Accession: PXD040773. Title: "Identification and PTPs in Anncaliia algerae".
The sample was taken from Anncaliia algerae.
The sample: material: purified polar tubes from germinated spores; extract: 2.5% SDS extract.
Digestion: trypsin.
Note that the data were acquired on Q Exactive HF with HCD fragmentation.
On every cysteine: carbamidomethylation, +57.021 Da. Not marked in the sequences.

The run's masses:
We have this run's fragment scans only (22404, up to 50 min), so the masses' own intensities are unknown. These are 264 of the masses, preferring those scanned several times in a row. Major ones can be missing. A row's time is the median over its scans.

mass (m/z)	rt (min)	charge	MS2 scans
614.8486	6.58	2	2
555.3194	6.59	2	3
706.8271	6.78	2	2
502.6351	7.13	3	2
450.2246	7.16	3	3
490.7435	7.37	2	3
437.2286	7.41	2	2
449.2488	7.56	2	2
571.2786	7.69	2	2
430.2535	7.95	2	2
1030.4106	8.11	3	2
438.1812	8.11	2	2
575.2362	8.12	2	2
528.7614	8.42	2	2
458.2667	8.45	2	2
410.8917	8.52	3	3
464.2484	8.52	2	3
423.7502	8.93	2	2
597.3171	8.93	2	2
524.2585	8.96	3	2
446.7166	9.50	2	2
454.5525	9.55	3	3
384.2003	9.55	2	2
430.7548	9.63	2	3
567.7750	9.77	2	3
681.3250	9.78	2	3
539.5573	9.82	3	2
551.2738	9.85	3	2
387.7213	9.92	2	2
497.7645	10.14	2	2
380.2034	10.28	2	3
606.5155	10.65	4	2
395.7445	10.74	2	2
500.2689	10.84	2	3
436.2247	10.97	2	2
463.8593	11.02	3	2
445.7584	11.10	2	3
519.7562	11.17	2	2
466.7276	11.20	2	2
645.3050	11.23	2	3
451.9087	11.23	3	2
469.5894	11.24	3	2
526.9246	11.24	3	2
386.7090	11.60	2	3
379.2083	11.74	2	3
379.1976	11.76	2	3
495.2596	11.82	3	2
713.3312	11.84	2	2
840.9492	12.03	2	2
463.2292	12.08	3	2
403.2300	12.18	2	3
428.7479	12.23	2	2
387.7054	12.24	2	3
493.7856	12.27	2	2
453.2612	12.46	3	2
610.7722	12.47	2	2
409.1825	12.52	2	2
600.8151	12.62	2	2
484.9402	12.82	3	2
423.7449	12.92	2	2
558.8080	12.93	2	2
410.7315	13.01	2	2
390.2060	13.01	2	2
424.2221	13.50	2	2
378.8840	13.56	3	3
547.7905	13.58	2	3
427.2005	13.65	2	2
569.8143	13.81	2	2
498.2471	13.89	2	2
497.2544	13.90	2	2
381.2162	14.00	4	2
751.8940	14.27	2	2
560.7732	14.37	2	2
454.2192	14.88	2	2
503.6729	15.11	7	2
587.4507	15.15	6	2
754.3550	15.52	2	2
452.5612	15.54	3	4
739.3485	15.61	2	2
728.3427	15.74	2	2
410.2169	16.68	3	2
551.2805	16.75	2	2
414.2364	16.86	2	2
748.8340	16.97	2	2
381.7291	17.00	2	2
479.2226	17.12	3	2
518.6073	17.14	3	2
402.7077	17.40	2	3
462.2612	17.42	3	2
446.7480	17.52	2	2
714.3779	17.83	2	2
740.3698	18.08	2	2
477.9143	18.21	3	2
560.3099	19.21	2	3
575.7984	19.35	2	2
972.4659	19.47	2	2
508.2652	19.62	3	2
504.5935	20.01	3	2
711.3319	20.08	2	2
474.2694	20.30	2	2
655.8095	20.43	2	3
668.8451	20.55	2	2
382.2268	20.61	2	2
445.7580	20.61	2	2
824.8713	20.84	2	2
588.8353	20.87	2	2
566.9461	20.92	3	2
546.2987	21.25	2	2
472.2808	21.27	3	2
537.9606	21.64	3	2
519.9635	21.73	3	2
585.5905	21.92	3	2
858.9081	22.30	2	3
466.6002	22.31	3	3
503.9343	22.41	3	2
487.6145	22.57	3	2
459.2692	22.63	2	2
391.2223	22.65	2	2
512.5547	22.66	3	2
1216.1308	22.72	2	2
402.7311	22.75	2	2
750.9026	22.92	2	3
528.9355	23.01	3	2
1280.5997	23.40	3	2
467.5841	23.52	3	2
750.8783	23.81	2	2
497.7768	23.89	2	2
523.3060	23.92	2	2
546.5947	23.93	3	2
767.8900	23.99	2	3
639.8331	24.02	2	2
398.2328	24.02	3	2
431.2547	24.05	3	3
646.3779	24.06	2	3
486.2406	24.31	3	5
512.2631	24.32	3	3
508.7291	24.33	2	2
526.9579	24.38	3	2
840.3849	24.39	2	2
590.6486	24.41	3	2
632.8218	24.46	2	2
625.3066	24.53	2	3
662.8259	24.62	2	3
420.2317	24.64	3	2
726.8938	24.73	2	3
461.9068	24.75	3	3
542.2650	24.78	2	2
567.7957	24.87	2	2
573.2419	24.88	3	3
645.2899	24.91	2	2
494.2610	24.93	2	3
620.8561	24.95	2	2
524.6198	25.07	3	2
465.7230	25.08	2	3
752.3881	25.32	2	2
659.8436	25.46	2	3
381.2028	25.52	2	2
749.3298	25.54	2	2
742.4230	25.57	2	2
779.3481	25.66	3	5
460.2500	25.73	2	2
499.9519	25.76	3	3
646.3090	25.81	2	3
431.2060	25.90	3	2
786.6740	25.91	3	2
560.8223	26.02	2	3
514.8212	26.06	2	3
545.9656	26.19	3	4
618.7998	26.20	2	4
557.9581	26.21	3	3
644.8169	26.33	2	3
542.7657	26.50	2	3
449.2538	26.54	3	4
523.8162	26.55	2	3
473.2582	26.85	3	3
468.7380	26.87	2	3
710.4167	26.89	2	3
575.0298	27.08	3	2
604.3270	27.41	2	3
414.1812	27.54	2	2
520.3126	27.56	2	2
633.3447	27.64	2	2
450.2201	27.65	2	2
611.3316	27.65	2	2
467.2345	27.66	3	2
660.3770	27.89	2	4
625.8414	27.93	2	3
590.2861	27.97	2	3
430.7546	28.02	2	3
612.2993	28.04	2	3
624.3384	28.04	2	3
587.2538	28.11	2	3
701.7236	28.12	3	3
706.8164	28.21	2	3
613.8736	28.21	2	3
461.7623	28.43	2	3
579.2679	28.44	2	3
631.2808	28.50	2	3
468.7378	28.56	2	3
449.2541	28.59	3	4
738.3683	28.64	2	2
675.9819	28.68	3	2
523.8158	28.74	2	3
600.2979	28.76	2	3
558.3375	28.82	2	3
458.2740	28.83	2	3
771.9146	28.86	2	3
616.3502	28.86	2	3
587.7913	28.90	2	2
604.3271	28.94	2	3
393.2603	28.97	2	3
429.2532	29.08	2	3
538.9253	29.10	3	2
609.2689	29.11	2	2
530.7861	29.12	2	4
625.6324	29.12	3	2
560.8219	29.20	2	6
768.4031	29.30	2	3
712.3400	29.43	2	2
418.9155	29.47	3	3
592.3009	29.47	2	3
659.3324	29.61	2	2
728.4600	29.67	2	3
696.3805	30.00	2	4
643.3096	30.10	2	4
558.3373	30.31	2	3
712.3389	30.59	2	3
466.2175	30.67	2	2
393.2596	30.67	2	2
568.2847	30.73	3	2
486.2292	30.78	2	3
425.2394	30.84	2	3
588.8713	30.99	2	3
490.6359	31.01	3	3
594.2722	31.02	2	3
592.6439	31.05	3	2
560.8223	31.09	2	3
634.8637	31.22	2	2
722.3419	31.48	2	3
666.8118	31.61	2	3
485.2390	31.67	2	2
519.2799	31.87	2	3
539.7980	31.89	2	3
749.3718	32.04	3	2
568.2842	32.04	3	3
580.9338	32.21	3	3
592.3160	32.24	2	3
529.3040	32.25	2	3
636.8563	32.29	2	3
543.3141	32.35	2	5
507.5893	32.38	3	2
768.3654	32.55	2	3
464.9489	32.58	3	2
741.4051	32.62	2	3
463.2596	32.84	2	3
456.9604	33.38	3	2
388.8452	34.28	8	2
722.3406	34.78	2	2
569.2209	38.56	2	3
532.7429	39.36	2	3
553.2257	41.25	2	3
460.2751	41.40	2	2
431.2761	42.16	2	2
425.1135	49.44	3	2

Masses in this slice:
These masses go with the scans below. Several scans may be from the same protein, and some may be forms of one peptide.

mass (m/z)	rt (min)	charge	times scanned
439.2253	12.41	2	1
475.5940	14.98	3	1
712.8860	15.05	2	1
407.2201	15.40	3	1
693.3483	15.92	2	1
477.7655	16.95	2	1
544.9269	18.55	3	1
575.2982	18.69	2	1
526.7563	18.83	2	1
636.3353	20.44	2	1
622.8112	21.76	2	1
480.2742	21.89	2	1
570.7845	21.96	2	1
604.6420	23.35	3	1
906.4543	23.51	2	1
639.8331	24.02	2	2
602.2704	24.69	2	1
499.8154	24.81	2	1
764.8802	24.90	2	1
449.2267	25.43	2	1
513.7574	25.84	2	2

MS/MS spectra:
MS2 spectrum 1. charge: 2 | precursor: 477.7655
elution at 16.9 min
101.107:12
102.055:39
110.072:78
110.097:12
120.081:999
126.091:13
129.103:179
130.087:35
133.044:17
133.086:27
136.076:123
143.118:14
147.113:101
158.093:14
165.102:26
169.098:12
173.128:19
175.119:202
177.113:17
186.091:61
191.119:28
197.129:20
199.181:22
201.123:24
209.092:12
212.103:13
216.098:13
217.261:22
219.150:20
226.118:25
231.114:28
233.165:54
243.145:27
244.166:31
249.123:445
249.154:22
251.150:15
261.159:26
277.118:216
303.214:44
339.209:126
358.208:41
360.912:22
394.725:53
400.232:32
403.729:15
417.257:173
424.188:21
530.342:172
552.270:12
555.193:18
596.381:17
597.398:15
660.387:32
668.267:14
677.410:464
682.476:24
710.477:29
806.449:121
Interpreted peaks: 175.119 [y1 +R] | 303.214 [y2 +K] | 417.257 [y3 +N] | 530.342 [y4 +I] | 677.410 [y5 +F] | 339.209 [y5^2] | 806.449 [y6 +E] | 403.729 [y6^2] | 277.118 [b2 +FE] | 424.188 [b3 +F] | 158.093 [y1-NH3] | 400.232 [y3-NH3] | 660.387 [y5-NH3] | 394.725 [y6-H2O^2] | 249.123 [a2] | 233.165 [int FI-CO] | 243.145 [int NK] | 261.159 [int FI] | 101.107 [imm. K] | 102.055 [imm. E] | 120.081 [imm. F]
Putative peptide: FEFINKR isolated at M+1
Estimated confidence: secure
Source protein: Chaperone DnaK (H312_03534, A0A059EWH9)

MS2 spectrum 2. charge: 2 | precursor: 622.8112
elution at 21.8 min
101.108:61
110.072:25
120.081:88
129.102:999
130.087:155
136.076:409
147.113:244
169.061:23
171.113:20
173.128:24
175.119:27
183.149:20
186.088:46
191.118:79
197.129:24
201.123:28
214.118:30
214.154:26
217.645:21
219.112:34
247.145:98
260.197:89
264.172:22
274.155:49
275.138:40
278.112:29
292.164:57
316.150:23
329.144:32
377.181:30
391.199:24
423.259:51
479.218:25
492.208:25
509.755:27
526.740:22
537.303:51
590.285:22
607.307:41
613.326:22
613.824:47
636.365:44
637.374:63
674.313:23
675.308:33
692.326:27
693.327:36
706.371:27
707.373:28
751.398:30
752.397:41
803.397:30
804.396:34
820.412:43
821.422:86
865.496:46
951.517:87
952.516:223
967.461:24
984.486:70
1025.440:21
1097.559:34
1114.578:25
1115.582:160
Interpreted peaks: 147.113 [y1 +K] | 260.197 [y2 +I] | 423.259 [y3 +Y] | 186.088 [b2 +AN] | 129.102 [y1-H2O] | 130.087 [y1-NH3] | 169.061 [b2-NH3] | 316.150 [int LSD] | 101.108 [imm. K] | 136.076 [imm. Y]
Putative peptide: ANLSDGTYYIK
Estimated confidence: uncertain
Source protein: Replication protein A subunit (H312_01009, A0A059F3P7), if the peptide is right

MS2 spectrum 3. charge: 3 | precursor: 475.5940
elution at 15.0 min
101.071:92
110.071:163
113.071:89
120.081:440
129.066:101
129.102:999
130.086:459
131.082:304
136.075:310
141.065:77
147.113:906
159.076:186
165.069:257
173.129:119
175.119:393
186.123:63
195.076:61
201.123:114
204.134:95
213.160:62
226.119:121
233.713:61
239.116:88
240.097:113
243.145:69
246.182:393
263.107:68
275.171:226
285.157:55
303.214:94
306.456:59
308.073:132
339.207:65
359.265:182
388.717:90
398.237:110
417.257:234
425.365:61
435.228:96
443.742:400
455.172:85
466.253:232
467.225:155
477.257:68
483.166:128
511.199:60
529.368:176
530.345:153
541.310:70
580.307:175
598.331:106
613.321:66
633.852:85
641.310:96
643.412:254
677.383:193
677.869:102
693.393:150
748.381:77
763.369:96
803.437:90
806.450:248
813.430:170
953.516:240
Interpreted peaks: 175.119 [y1 +R] | 303.214 [y2 +K] | 417.257 [y3 +N] | 530.345 [y4 +I] | 339.207 [y5^2 +F] | 806.450 [y6 +E] | 953.516 [y7 +F] | 477.257 [y7^2] | 541.310 [y8^2 +K] | 598.331 [y9^2 +N] | 633.852 [y10^2 +A] | 159.076 [b2 +AS] | 141.065 [b2-H2O] | 131.082 [a2] | 120.081 [imm. F]
Putative peptide: ASANKFEFINKR
Estimated confidence: secure
Source protein: Chaperone DnaK (H312_03534, A0A059EWH9)

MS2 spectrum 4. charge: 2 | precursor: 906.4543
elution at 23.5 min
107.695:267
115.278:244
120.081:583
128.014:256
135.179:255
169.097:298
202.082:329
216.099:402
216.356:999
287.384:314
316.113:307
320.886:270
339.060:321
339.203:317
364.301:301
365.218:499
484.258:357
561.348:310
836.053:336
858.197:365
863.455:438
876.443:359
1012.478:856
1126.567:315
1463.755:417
Interpreted peaks: 1012.478 [y9] | 1463.755 [y14] | 202.082 [b2 +NS] | 316.113 [int GEE] | 339.203 [int PAVA] | 120.081 [imm. F]
Putative peptide: NSFPAVAIHSGLQGEER
Estimated confidence: uncertain
Source protein: RNA helicase (H312_01714, A0A059F1M6), if the peptide is right

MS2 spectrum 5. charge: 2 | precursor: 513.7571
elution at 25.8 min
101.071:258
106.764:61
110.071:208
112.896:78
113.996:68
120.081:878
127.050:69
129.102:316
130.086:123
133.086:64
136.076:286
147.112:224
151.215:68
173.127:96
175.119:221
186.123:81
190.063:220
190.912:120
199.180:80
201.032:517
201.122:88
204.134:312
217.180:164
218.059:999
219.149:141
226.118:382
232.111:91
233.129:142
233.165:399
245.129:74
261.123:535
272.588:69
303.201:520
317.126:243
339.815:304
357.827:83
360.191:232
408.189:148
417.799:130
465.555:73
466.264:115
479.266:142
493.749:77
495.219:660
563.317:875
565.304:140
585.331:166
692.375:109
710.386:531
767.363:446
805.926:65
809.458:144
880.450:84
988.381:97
Interpreted peaks: 147.112 [y1 +K] | 204.134 [y2 +G] | 303.201 [y3 +V] | 466.264 [y4 +Y] | 563.317 [y5 +P] | 710.386 [y6 +F] | 809.458 [y7 +V] | 218.059 [b2 +GC] | 317.126 [b3 +V] | 129.102 [y1-H2O] | 130.086 [y1-NH3] | 186.123 [y2-H2O] | 190.063 [a2] | 233.129 [int PY-CO] | 245.129 [int FP] | 261.123 [int PY] | 360.191 [int PYV] | 408.189 [int FPY] | 120.081 [imm. F] | 136.076 [imm. Y]
Putative peptide: GCVFPYVGK
Estimated confidence: secure
Source protein: Signal peptidase complex subunit 3 (H312_00151, A0A059F5D6)

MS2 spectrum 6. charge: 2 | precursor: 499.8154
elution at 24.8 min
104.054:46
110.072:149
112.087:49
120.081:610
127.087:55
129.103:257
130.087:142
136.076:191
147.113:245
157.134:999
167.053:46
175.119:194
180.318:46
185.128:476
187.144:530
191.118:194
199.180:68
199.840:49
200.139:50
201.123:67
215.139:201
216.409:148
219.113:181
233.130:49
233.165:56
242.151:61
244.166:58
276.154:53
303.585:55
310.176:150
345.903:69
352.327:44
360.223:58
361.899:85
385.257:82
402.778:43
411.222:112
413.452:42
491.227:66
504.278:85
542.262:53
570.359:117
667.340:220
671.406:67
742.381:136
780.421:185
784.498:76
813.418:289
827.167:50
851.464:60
Interpreted peaks: 147.113 [y1 +K] | 360.223 [y3 +NV] | 570.359 [y5 +PL] | 671.406 [y6 +T] | 784.498 [y7 +I] | 215.139 [b2 +TI] | 129.103 [y1-H2O] | 130.087 [y1-NH3] | 187.144 [a2]
Putative peptide: TIITPLNVK
Estimated confidence: probable
Source protein: Uncharacterized protein (H312_00824, A0A059F457)

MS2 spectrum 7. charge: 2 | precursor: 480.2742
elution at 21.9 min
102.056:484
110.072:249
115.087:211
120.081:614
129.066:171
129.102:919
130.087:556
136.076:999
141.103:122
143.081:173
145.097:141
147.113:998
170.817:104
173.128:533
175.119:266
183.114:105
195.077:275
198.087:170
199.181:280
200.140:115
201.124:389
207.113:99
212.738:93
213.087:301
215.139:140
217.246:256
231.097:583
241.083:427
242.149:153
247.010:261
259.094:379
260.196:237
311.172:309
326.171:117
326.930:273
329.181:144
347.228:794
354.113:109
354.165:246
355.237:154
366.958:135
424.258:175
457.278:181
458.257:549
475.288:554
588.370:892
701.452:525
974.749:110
Interpreted peaks: 147.113 [y1 +K] | 260.196 [y2 +I] | 347.228 [y3 +S] | 475.288 [y4 +Q] | 588.370 [y5 +L] | 701.452 [y6 +L] | 259.094 [b2 +EE] | 129.102 [y1-H2O] | 130.087 [y1-NH3] | 457.278 [y4-H2O] | 458.257 [y4-NH3] | 241.083 [b2-H2O] | 354.165 [b3-H2O] | 102.056 [a1] | 231.097 [a2] | 173.128 [int SI-CO] | 183.114 [int SI-H2O] | 201.124 [int SI] | 242.149 [int LQ] | 311.172 [int LQS-H2O] | 329.181 [int LQS]
Putative peptide: EELLQSIK
Estimated confidence: secure
Source protein: RNA helicase (H312_01714, A0A059F1M6)

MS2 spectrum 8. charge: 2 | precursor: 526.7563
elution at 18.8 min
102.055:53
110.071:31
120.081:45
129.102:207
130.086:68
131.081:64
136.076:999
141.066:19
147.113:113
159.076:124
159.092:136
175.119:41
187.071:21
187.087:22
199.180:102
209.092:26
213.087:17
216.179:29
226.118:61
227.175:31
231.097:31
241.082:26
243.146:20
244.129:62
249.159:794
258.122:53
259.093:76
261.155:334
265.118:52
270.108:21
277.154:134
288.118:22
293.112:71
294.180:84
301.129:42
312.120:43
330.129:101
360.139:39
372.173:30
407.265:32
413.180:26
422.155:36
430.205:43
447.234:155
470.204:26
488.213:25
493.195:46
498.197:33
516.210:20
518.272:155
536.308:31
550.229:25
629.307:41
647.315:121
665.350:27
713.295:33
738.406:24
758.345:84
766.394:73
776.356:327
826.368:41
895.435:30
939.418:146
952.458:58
Interpreted peaks: 147.113 [y1 +K] | 261.155 [y2 +N] | 447.234 [y3 +W] | 518.272 [y4 +A] | 647.315 [y5 +E] | 776.356 [y6 +E] | 939.418 [y7 +Y] | 277.154 [b2 +LY] | 129.102 [y1-H2O] | 130.086 [y1-NH3] | 243.146 [y2-H2O] | 244.129 [y2-NH3] | 430.205 [y3-NH3] | 629.307 [y5-H2O] | 758.345 [y6-H2O] | 249.159 [a2] | 231.097 [int EE-CO] | 241.082 [int EE-H2O] | 258.122 [int AW] | 259.093 [int EE] | 265.118 [int YE-CO] | 293.112 [int YE] | 301.129 [int WN] | 312.120 [int EEA-H2O] | 330.129 [int EEA] | 422.155 [int YEE] | 493.195 [int YEEA] | 516.210 [int EEAW] | 102.055 [imm. E] | 136.076 [imm. Y] | 159.092 [imm. W]
Putative peptide: LYEEAWNK
Estimated confidence: secure
Source protein: Ribosomal protein L29 (H312_02548, A0A059EZB9)

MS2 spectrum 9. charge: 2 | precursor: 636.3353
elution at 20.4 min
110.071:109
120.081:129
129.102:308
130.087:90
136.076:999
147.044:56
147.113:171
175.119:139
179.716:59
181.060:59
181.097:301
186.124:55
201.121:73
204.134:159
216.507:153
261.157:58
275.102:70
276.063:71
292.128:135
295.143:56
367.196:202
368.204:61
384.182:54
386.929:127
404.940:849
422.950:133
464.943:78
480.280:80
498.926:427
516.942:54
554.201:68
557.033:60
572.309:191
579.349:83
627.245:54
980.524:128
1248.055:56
Interpreted peaks: 147.113 [y1 +K] | 204.134 [y2 +G] | 367.196 [y3 +Y] | 480.280 [y4 +L] | 579.349 [y5 +V] | 292.128 [b2 +YQ] | 129.102 [y1-H2O] | 130.087 [y1-NH3] | 186.124 [y2-H2O] | 275.102 [b2-NH3] | 136.076 [imm. Y]
Putative peptide: YQSNSIVLYGK
Estimated confidence: secure
Source protein: USP domain-containing protein (H312_02329, A0A059EZH8)

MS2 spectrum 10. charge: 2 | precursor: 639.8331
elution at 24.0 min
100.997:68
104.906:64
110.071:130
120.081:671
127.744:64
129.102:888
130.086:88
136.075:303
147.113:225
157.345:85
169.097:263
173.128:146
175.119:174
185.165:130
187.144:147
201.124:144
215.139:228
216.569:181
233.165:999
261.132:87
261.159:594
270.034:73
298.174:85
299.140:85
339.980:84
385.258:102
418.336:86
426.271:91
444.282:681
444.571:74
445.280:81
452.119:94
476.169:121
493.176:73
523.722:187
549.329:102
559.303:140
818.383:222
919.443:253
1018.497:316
Interpreted peaks: 147.113 [y1 +K] | 444.282 [y4 +PSI] | 559.303 [y5 +D] | 818.383 [y8 +GSD] | 919.443 [y9 +T] | 1018.497 [y10 +V] | 261.159 [b2 +FI] | 129.102 [y1-H2O] | 130.086 [y1-NH3] | 426.271 [y4-H2O] | 233.165 [a2] | 173.128 [int VT-CO] | 201.124 [int VT] | 298.174 [int PSI] | 120.081 [imm. F]
Putative peptide: FIVTGSDDPSIK
Estimated confidence: secure
Source protein: Coatomer WD associated region domain-containing protein (H312_03026, A0A059EY12)

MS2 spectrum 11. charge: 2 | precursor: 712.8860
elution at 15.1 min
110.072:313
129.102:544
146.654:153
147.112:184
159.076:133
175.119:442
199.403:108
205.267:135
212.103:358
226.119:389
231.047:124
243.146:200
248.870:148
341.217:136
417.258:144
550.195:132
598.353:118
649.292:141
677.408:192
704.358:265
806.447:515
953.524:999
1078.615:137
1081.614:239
Same neutral mass as scan 3, in a different charge state and at about the same time. Shared peaks include scan 3's b2, y1, y3, y6 and y7.
Interpreted peaks: 175.119 [y1 +R] | 417.258 [y3 +NK] | 677.408 [y5 +FI] | 806.447 [y6 +E] | 953.524 [y7 +F] | 1081.614 [y8 +K] | 159.076 [b2 +AS] | 212.103 [b3-H2O] | 243.146 [int NK]
Putative peptide: ASANKFEFINKR
Estimated confidence: secure
Source protein: Chaperone DnaK (H312_03534, A0A059EWH9)

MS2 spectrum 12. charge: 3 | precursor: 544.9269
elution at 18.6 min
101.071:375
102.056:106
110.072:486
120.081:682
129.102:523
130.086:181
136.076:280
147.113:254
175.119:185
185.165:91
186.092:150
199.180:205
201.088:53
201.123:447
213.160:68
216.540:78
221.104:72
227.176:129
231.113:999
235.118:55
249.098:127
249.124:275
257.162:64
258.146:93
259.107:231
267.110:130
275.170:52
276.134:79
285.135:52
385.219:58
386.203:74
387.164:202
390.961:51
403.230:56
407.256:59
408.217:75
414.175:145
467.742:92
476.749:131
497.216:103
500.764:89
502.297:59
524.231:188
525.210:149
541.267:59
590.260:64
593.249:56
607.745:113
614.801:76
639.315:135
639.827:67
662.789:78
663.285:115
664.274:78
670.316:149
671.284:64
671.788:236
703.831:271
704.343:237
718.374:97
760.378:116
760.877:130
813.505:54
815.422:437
Interpreted peaks: 147.113 [y1 +K] | 275.170 [y2 +Q] | 403.230 [y3 +Q] | 502.297 [y4 +V] | 718.374 [y6 +SE] | 815.422 [y7 +P] | 408.217 [y7^2] | 476.749 [y8^2 +H] | 541.267 [y9^2 +E] | 614.801 [y10^2 +F] | 129.102 [y1-H2O] | 130.086 [y1-NH3] | 257.162 [y2-H2O] | 258.146 [y2-NH3] | 385.219 [y3-H2O] | 386.203 [y3-NH3] | 467.742 [y8-H2O^2] | 670.316 [y11-NH3^2] | 259.107 [b2-H2O] | 387.164 [b3-H2O] | 102.056 [a1] | 249.124 [a2] | 414.175 [int FEH] | 101.071 [imm. Q] | 110.072 [imm. H] | 120.081 [imm. F]
Putative peptide: EFQFEHPSEVQQK
Estimated confidence: secure
Source protein: RNA helicase (H312_01714, A0A059F1M6)

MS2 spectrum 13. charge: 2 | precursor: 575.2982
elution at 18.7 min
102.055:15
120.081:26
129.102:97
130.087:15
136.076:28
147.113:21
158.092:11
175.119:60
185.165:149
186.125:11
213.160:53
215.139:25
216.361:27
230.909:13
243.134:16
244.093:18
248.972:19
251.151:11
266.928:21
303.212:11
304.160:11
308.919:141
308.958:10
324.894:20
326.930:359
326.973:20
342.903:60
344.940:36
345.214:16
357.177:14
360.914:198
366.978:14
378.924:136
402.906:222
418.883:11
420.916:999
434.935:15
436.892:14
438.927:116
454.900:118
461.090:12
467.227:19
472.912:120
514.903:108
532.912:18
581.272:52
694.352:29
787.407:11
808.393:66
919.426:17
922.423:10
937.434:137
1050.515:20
Interpreted peaks: 175.119 [y1 +R] | 304.160 [y2 +E] | 467.227 [y3 +Y] | 581.272 [y4 +N] | 694.352 [y5 +I] | 808.393 [y6 +N] | 937.434 [y7 +E] | 1050.515 [y8 +L] | 213.160 [b2 +VL] | 158.092 [y1-NH3] | 919.426 [y7-H2O] | 185.165 [a2] | 102.055 [imm. E] | 136.076 [imm. Y]
Putative peptide: VLENINYER
Estimated confidence: secure
Source protein: Glucosamine/galactosamine-6-phosphate isomerase domain-containing protein (H312_00143, A0A059F5L2)

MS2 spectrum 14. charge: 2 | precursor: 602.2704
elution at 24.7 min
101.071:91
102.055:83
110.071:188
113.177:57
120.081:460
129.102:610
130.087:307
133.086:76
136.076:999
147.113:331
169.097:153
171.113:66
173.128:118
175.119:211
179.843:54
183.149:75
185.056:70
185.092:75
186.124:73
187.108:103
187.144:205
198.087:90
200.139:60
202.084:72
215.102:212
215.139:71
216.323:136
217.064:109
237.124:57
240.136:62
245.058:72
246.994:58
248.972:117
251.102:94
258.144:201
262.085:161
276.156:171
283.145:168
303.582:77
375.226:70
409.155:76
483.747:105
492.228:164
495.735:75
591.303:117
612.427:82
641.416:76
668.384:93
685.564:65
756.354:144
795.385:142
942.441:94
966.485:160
Interpreted peaks: 147.113 [y1 +K] | 276.156 [y2 +E] | 492.228 [y4 +TD] | 591.303 [y5 +V] | 795.385 [y7 +GF] | 942.441 [y8 +F] | 262.085 [b2 +M[+15.9949]N] | 409.155 [b3 +F] | 129.102 [y1-H2O] | 130.087 [y1-NH3] | 258.144 [y2-H2O] | 198.087 [b2-CH4SO] | 245.058 [b2-NH3] | 102.055 [imm. E] | 120.081 [imm. F]
Putative peptide: M[+15.9949]NFGFVTDEK
Estimated confidence: secure
Source protein: Coatomer WD associated region domain-containing protein (H312_03026, A0A059EY12)

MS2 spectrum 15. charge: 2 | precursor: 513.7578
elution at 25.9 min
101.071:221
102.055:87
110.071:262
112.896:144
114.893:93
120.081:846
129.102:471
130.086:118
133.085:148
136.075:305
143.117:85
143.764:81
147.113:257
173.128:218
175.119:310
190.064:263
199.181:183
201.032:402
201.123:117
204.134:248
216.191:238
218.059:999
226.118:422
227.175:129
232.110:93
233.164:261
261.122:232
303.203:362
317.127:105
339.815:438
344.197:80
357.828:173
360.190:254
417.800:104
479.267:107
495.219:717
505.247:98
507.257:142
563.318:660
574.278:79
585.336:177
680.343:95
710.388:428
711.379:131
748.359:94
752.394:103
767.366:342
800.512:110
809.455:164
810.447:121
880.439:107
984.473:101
Same precursor as scan 5 and at about the same time. Shared peaks include that scan's b2, b3, y1, y2, y3, y5, y6 and y7.
Interpreted peaks: 147.113 [y1 +K] | 204.134 [y2 +G] | 303.203 [y3 +V] | 563.318 [y5 +PY] | 710.388 [y6 +F] | 809.455 [y7 +V] | 218.059 [b2 +GC] | 317.127 [b3 +V] | 129.102 [y1-H2O] | 130.086 [y1-NH3] | 190.064 [a2] | 505.247 [p-NH3^2] | 344.197 [int VFP] | 360.190 [int PYV] | 507.257 [int VFPY] | 120.081 [imm. F] | 136.075 [imm. Y]
Putative peptide: GCVFPYVGK
Estimated confidence: secure
Source protein: Signal peptidase complex subunit 3 (H312_00151, A0A059F5D6)

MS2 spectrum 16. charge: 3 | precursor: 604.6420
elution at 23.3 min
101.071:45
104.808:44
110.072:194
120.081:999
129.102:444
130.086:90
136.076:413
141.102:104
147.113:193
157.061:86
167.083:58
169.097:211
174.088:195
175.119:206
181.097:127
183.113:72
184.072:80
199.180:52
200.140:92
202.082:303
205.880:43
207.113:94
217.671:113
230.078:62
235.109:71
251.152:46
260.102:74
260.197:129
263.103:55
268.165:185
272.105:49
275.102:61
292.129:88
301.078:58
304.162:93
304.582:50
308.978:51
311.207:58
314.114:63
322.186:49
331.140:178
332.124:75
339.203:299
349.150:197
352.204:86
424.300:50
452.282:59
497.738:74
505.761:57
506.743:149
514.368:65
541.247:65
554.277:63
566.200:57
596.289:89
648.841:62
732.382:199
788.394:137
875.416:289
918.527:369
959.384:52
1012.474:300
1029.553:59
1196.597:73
Interpreted peaks: 175.119 [y1 +R] | 304.162 [y2 +E] | 788.394 [y7] | 875.416 [y8 +S] | 1012.474 [y9 +H] | 506.743 [y9^2] | 1196.597 [y11 +AI] | 732.382 [y14^2 +PAV] | 202.082 [b2 +NS] | 349.150 [b3 +F] | 497.738 [y9-H2O^2] | 554.277 [y10-H2O^2] | 184.072 [b2-H2O] | 331.140 [b3-H2O] | 332.124 [b3-NH3] | 174.088 [a2] | 141.102 [int PA-CO] | 169.097 [int PA] | 207.113 [int SF-CO] | 235.109 [int SF] | 251.152 [int IH] | 268.165 [int PAV] | 322.186 [int AIH] | 339.203 [int PAVA] | 101.071 [imm. Q] | 110.072 [imm. H] | 120.081 [imm. F]
Putative peptide: NSFPAVAIHSGLQGEER
Estimated confidence: secure
Source protein: RNA helicase (H312_01714, A0A059F1M6)

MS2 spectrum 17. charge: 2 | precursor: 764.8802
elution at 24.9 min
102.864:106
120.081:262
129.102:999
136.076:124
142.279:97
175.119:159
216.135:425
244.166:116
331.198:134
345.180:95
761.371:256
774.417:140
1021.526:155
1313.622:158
Interpreted peaks: 244.166 [y2 +PK] | 331.198 [y3 +S] | 761.371 [y7] | 1021.526 [y9 +FI] | 1313.622 [y11 +EY] | 216.135 [b2 +SK] | 345.180 [b3 +E] | 129.102 [y1-H2O] | 120.081 [imm. F] | 136.076 [imm. Y]
Putative peptide: SKEYFISIDDSPK
Estimated confidence: secure
Source protein: Glucosamine/galactosamine-6-phosphate isomerase domain-containing protein (H312_00143, A0A059F5L2)

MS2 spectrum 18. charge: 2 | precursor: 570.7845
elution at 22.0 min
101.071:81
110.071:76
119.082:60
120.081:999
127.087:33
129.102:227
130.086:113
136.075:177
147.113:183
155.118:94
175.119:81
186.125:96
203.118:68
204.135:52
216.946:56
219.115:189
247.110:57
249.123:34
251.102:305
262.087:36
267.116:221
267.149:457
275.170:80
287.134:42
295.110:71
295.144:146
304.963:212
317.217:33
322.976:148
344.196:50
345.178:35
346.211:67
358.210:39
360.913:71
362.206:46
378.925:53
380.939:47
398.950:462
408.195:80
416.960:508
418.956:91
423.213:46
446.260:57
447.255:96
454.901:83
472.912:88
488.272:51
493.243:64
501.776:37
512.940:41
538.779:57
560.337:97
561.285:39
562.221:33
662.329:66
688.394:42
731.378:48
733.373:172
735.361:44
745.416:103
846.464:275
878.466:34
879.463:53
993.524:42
Interpreted peaks: 147.113 [y1 +K] | 317.217 [y3 +GI] | 446.260 [y4 +E] | 561.285 [y5 +D] | 662.329 [y6 +T] | 733.373 [y7 +A] | 993.524 [y9 +FL] | 295.110 [b2 +M[+15.9949]F] | 408.195 [b3 +L] | 129.102 [y1-H2O] | 130.086 [y1-NH3] | 344.196 [b3-CH4SO] | 267.116 [a2] | 120.081 [imm. F]
Putative peptide: M[+15.9949]FLATDEGIK
Estimated confidence: secure
Source protein: Coatomer WD associated region domain-containing protein (H312_03026, A0A059EY12)

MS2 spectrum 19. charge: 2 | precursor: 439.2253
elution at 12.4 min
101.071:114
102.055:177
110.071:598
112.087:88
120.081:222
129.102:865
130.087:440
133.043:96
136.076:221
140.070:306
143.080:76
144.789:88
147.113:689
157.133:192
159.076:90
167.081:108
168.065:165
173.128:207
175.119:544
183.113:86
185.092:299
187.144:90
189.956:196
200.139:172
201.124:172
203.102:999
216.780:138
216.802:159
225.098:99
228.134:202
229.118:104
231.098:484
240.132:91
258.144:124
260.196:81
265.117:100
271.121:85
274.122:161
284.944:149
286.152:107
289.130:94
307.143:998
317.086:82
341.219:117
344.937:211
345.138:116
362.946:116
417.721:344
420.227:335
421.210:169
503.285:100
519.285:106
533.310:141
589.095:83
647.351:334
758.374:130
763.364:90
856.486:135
Interpreted peaks: 147.113 [y1 +K] | 307.143 [y2 +C] | 420.227 [y3 +I] | 533.310 [y4 +L] | 647.351 [y5 +N] | 231.098 [b2 +TE] | 345.138 [b3 +N] | 129.102 [y1-H2O] | 130.087 [y1-NH3] | 289.130 [y2-H2O] | 203.102 [a2] | 341.219 [int NLI] | 102.055 [imm. E] | 133.043 [imm. C(cam)]
Putative peptide: TENLICK
Estimated confidence: probable
Source protein: Uncharacterized protein (H312_00380, A0A059F4K5)

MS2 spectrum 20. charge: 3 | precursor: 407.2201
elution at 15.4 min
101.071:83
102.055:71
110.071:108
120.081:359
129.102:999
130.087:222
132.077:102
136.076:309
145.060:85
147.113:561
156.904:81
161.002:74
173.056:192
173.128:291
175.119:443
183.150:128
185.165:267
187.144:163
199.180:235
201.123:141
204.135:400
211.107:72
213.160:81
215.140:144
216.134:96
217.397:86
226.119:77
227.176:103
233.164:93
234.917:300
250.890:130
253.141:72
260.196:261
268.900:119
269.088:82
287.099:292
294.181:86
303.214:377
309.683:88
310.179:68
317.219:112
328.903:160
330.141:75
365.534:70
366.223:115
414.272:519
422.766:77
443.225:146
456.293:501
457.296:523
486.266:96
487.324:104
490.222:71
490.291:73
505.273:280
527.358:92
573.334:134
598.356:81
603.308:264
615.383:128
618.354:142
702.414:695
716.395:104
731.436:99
Interpreted peaks: 175.119 [y1 +R] | 303.214 [y2 +K] | 505.273 [y4 +SD] | 253.141 [y4^2] | 618.354 [y5 +I] | 309.683 [y5^2] | 731.436 [y6 +L] | 366.223 [y6^2] | 422.766 [y7^2 +L]
Putative peptide: NCTLLISDKR
Estimated confidence: probable
Source protein: Proteasome subunit beta (H312_00699, A0A059F3X0)

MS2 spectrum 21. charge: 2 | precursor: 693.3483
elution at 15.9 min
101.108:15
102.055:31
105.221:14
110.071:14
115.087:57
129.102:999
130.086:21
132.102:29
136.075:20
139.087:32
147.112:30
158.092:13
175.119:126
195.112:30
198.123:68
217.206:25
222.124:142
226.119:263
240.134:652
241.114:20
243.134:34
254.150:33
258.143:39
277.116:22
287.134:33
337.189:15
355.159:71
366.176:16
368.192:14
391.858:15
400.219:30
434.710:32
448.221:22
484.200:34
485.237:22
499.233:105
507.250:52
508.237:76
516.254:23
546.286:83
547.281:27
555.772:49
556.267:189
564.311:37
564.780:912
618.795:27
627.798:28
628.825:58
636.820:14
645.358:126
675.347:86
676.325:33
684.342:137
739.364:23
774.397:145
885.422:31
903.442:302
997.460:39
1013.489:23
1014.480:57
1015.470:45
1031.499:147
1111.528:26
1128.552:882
Interpreted peaks: 132.102 [y1 +L] | 546.286 [y4 +REE] | 645.358 [y5 +V] | 774.397 [y6 +E] | 903.442 [y7 +E] | 1031.499 [y8 +Q] | 516.254 [y8^2] | 1128.552 [y9 +P] | 564.780 [y9^2] | 628.825 [y10^2 +K] | 258.143 [b2 +EK] | 627.798 [b10^2] | 243.134 [y2-H2O] | 885.422 [y7-H2O] | 1013.489 [y8-H2O] | 1014.480 [y8-NH3] | 507.250 [y8-H2O^2] | 1111.528 [y9-NH3] | 555.772 [y9-H2O^2] | 556.267 [y9-NH3^2] | 240.134 [b2-H2O] | 241.114 [b2-NH3] | 337.189 [b3-H2O] | 618.795 [b10-H2O^2] | 102.055 [a1] | 684.342 [p-H2O^2] | 198.123 [int PQ-CO] | 226.119 [int PQ] | 355.159 [int PQE] | 484.200 [int PQEE] | 101.108 [imm. K]
Putative peptide: EKPQEEVREEL
Estimated confidence: secure
Source protein: Chaperone DnaK (H312_03534, A0A059EWH9)

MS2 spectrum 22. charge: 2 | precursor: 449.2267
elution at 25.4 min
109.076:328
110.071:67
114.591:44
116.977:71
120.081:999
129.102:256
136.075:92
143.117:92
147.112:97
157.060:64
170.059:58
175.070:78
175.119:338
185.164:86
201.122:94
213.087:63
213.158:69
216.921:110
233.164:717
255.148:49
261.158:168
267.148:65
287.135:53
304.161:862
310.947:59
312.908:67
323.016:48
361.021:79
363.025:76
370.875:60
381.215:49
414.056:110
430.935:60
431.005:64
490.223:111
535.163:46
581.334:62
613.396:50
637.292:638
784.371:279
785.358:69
Interpreted peaks: 175.119 [y1 +R] | 304.161 [y2 +E] | 490.223 [y4 +AD] | 637.292 [y5 +F] | 261.158 [b2 +IF] | 287.135 [y2-NH3] | 233.164 [a2] | 120.081 [imm. F]
Putative peptide: IFFADER
Estimated confidence: probable
Source protein: Glucosamine/galactosamine-6-phosphate isomerase domain-containing protein (H312_00143, A0A059F5L2)

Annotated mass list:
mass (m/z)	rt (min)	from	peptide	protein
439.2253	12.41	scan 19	TENLICK	Uncharacterized protein (A0A059F4K5)
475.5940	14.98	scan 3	ASANKFEFINKR	Chaperone DnaK (A0A059EWH9)
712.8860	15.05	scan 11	ASANKFEFINKR	Chaperone DnaK (A0A059EWH9)
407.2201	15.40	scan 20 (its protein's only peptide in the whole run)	NCTLLISDKR	Proteasome subunit beta (A0A059F3X0) (rests on one peptide)
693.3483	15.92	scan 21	EKPQEEVREEL	Chaperone DnaK (A0A059EWH9)
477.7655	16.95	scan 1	FEFINKR isolated at M+1	Chaperone DnaK (A0A059EWH9)
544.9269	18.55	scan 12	EFQFEHPSEVQQK	RNA helicase (A0A059F1M6)
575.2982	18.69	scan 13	VLENINYER	Glucosamine/galactosamine-6-phosphate isomerase domain-containing protein (A0A059F5L2)
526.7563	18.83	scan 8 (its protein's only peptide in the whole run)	LYEEAWNK	Ribosomal protein L29 (A0A059EZB9) (rests on one peptide)
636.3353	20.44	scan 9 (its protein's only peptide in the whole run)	YQSNSIVLYGK	USP domain-containing protein (A0A059EZH8) (rests on one peptide)
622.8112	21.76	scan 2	ANLSDGTYYIK (only a guess)	Replication protein A subunit (A0A059F3P7), if the peptide is right
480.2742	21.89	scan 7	EELLQSIK	RNA helicase (A0A059F1M6)
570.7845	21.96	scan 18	M[+15.9949]FLATDEGIK	Coatomer WD associated region domain-containing protein (A0A059EY12)
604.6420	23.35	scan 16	NSFPAVAIHSGLQGEER	RNA helicase (A0A059F1M6)
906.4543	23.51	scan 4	NSFPAVAIHSGLQGEER (uncertain)	RNA helicase (A0A059F1M6), if the peptide is right
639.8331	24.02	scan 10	FIVTGSDDPSIK	Coatomer WD associated region domain-containing protein (A0A059EY12)
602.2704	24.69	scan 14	M[+15.9949]NFGFVTDEK	Coatomer WD associated region domain-containing protein (A0A059EY12)
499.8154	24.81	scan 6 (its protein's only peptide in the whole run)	TIITPLNVK	Uncharacterized protein (A0A059F457) (rests on one peptide)
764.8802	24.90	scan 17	SKEYFISIDDSPK	Glucosamine/galactosamine-6-phosphate isomerase domain-containing protein (A0A059F5L2)
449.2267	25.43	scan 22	IFFADER	Glucosamine/galactosamine-6-phosphate isomerase domain-containing protein (A0A059F5L2)
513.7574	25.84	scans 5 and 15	GCVFPYVGK	Signal peptidase complex subunit 3 (A0A059F5D6)

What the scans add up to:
- Scans 1, 3, 11 and 21: 3 peptides of Chaperone DnaK (H312_03534, A0A059EWH9). These scans cover residues 626-637 and 652-662 of its 662 residues.
- Scans 7, 12 and 16: 3 peptides of RNA helicase (H312_01714, A0A059F1M6). These scans cover residues 33-53 and 286-302 of its 393 residues. Scan 4 may belong here too.
- Scans 10, 14 and 18: 3 peptides of Coatomer WD associated region domain-containing protein (H312_03026, A0A059EY12). These scans cover residues 179-190, 255-264 and 271-280 of its 650 residues.
- Scans 13, 17 and 22: 3 peptides of Glucosamine/galactosamine-6-phosphate isomerase domain-containing protein (H312_00143, A0A059F5L2). These scans cover residues 38-46, 54-60 and 125-137 of its 197 residues.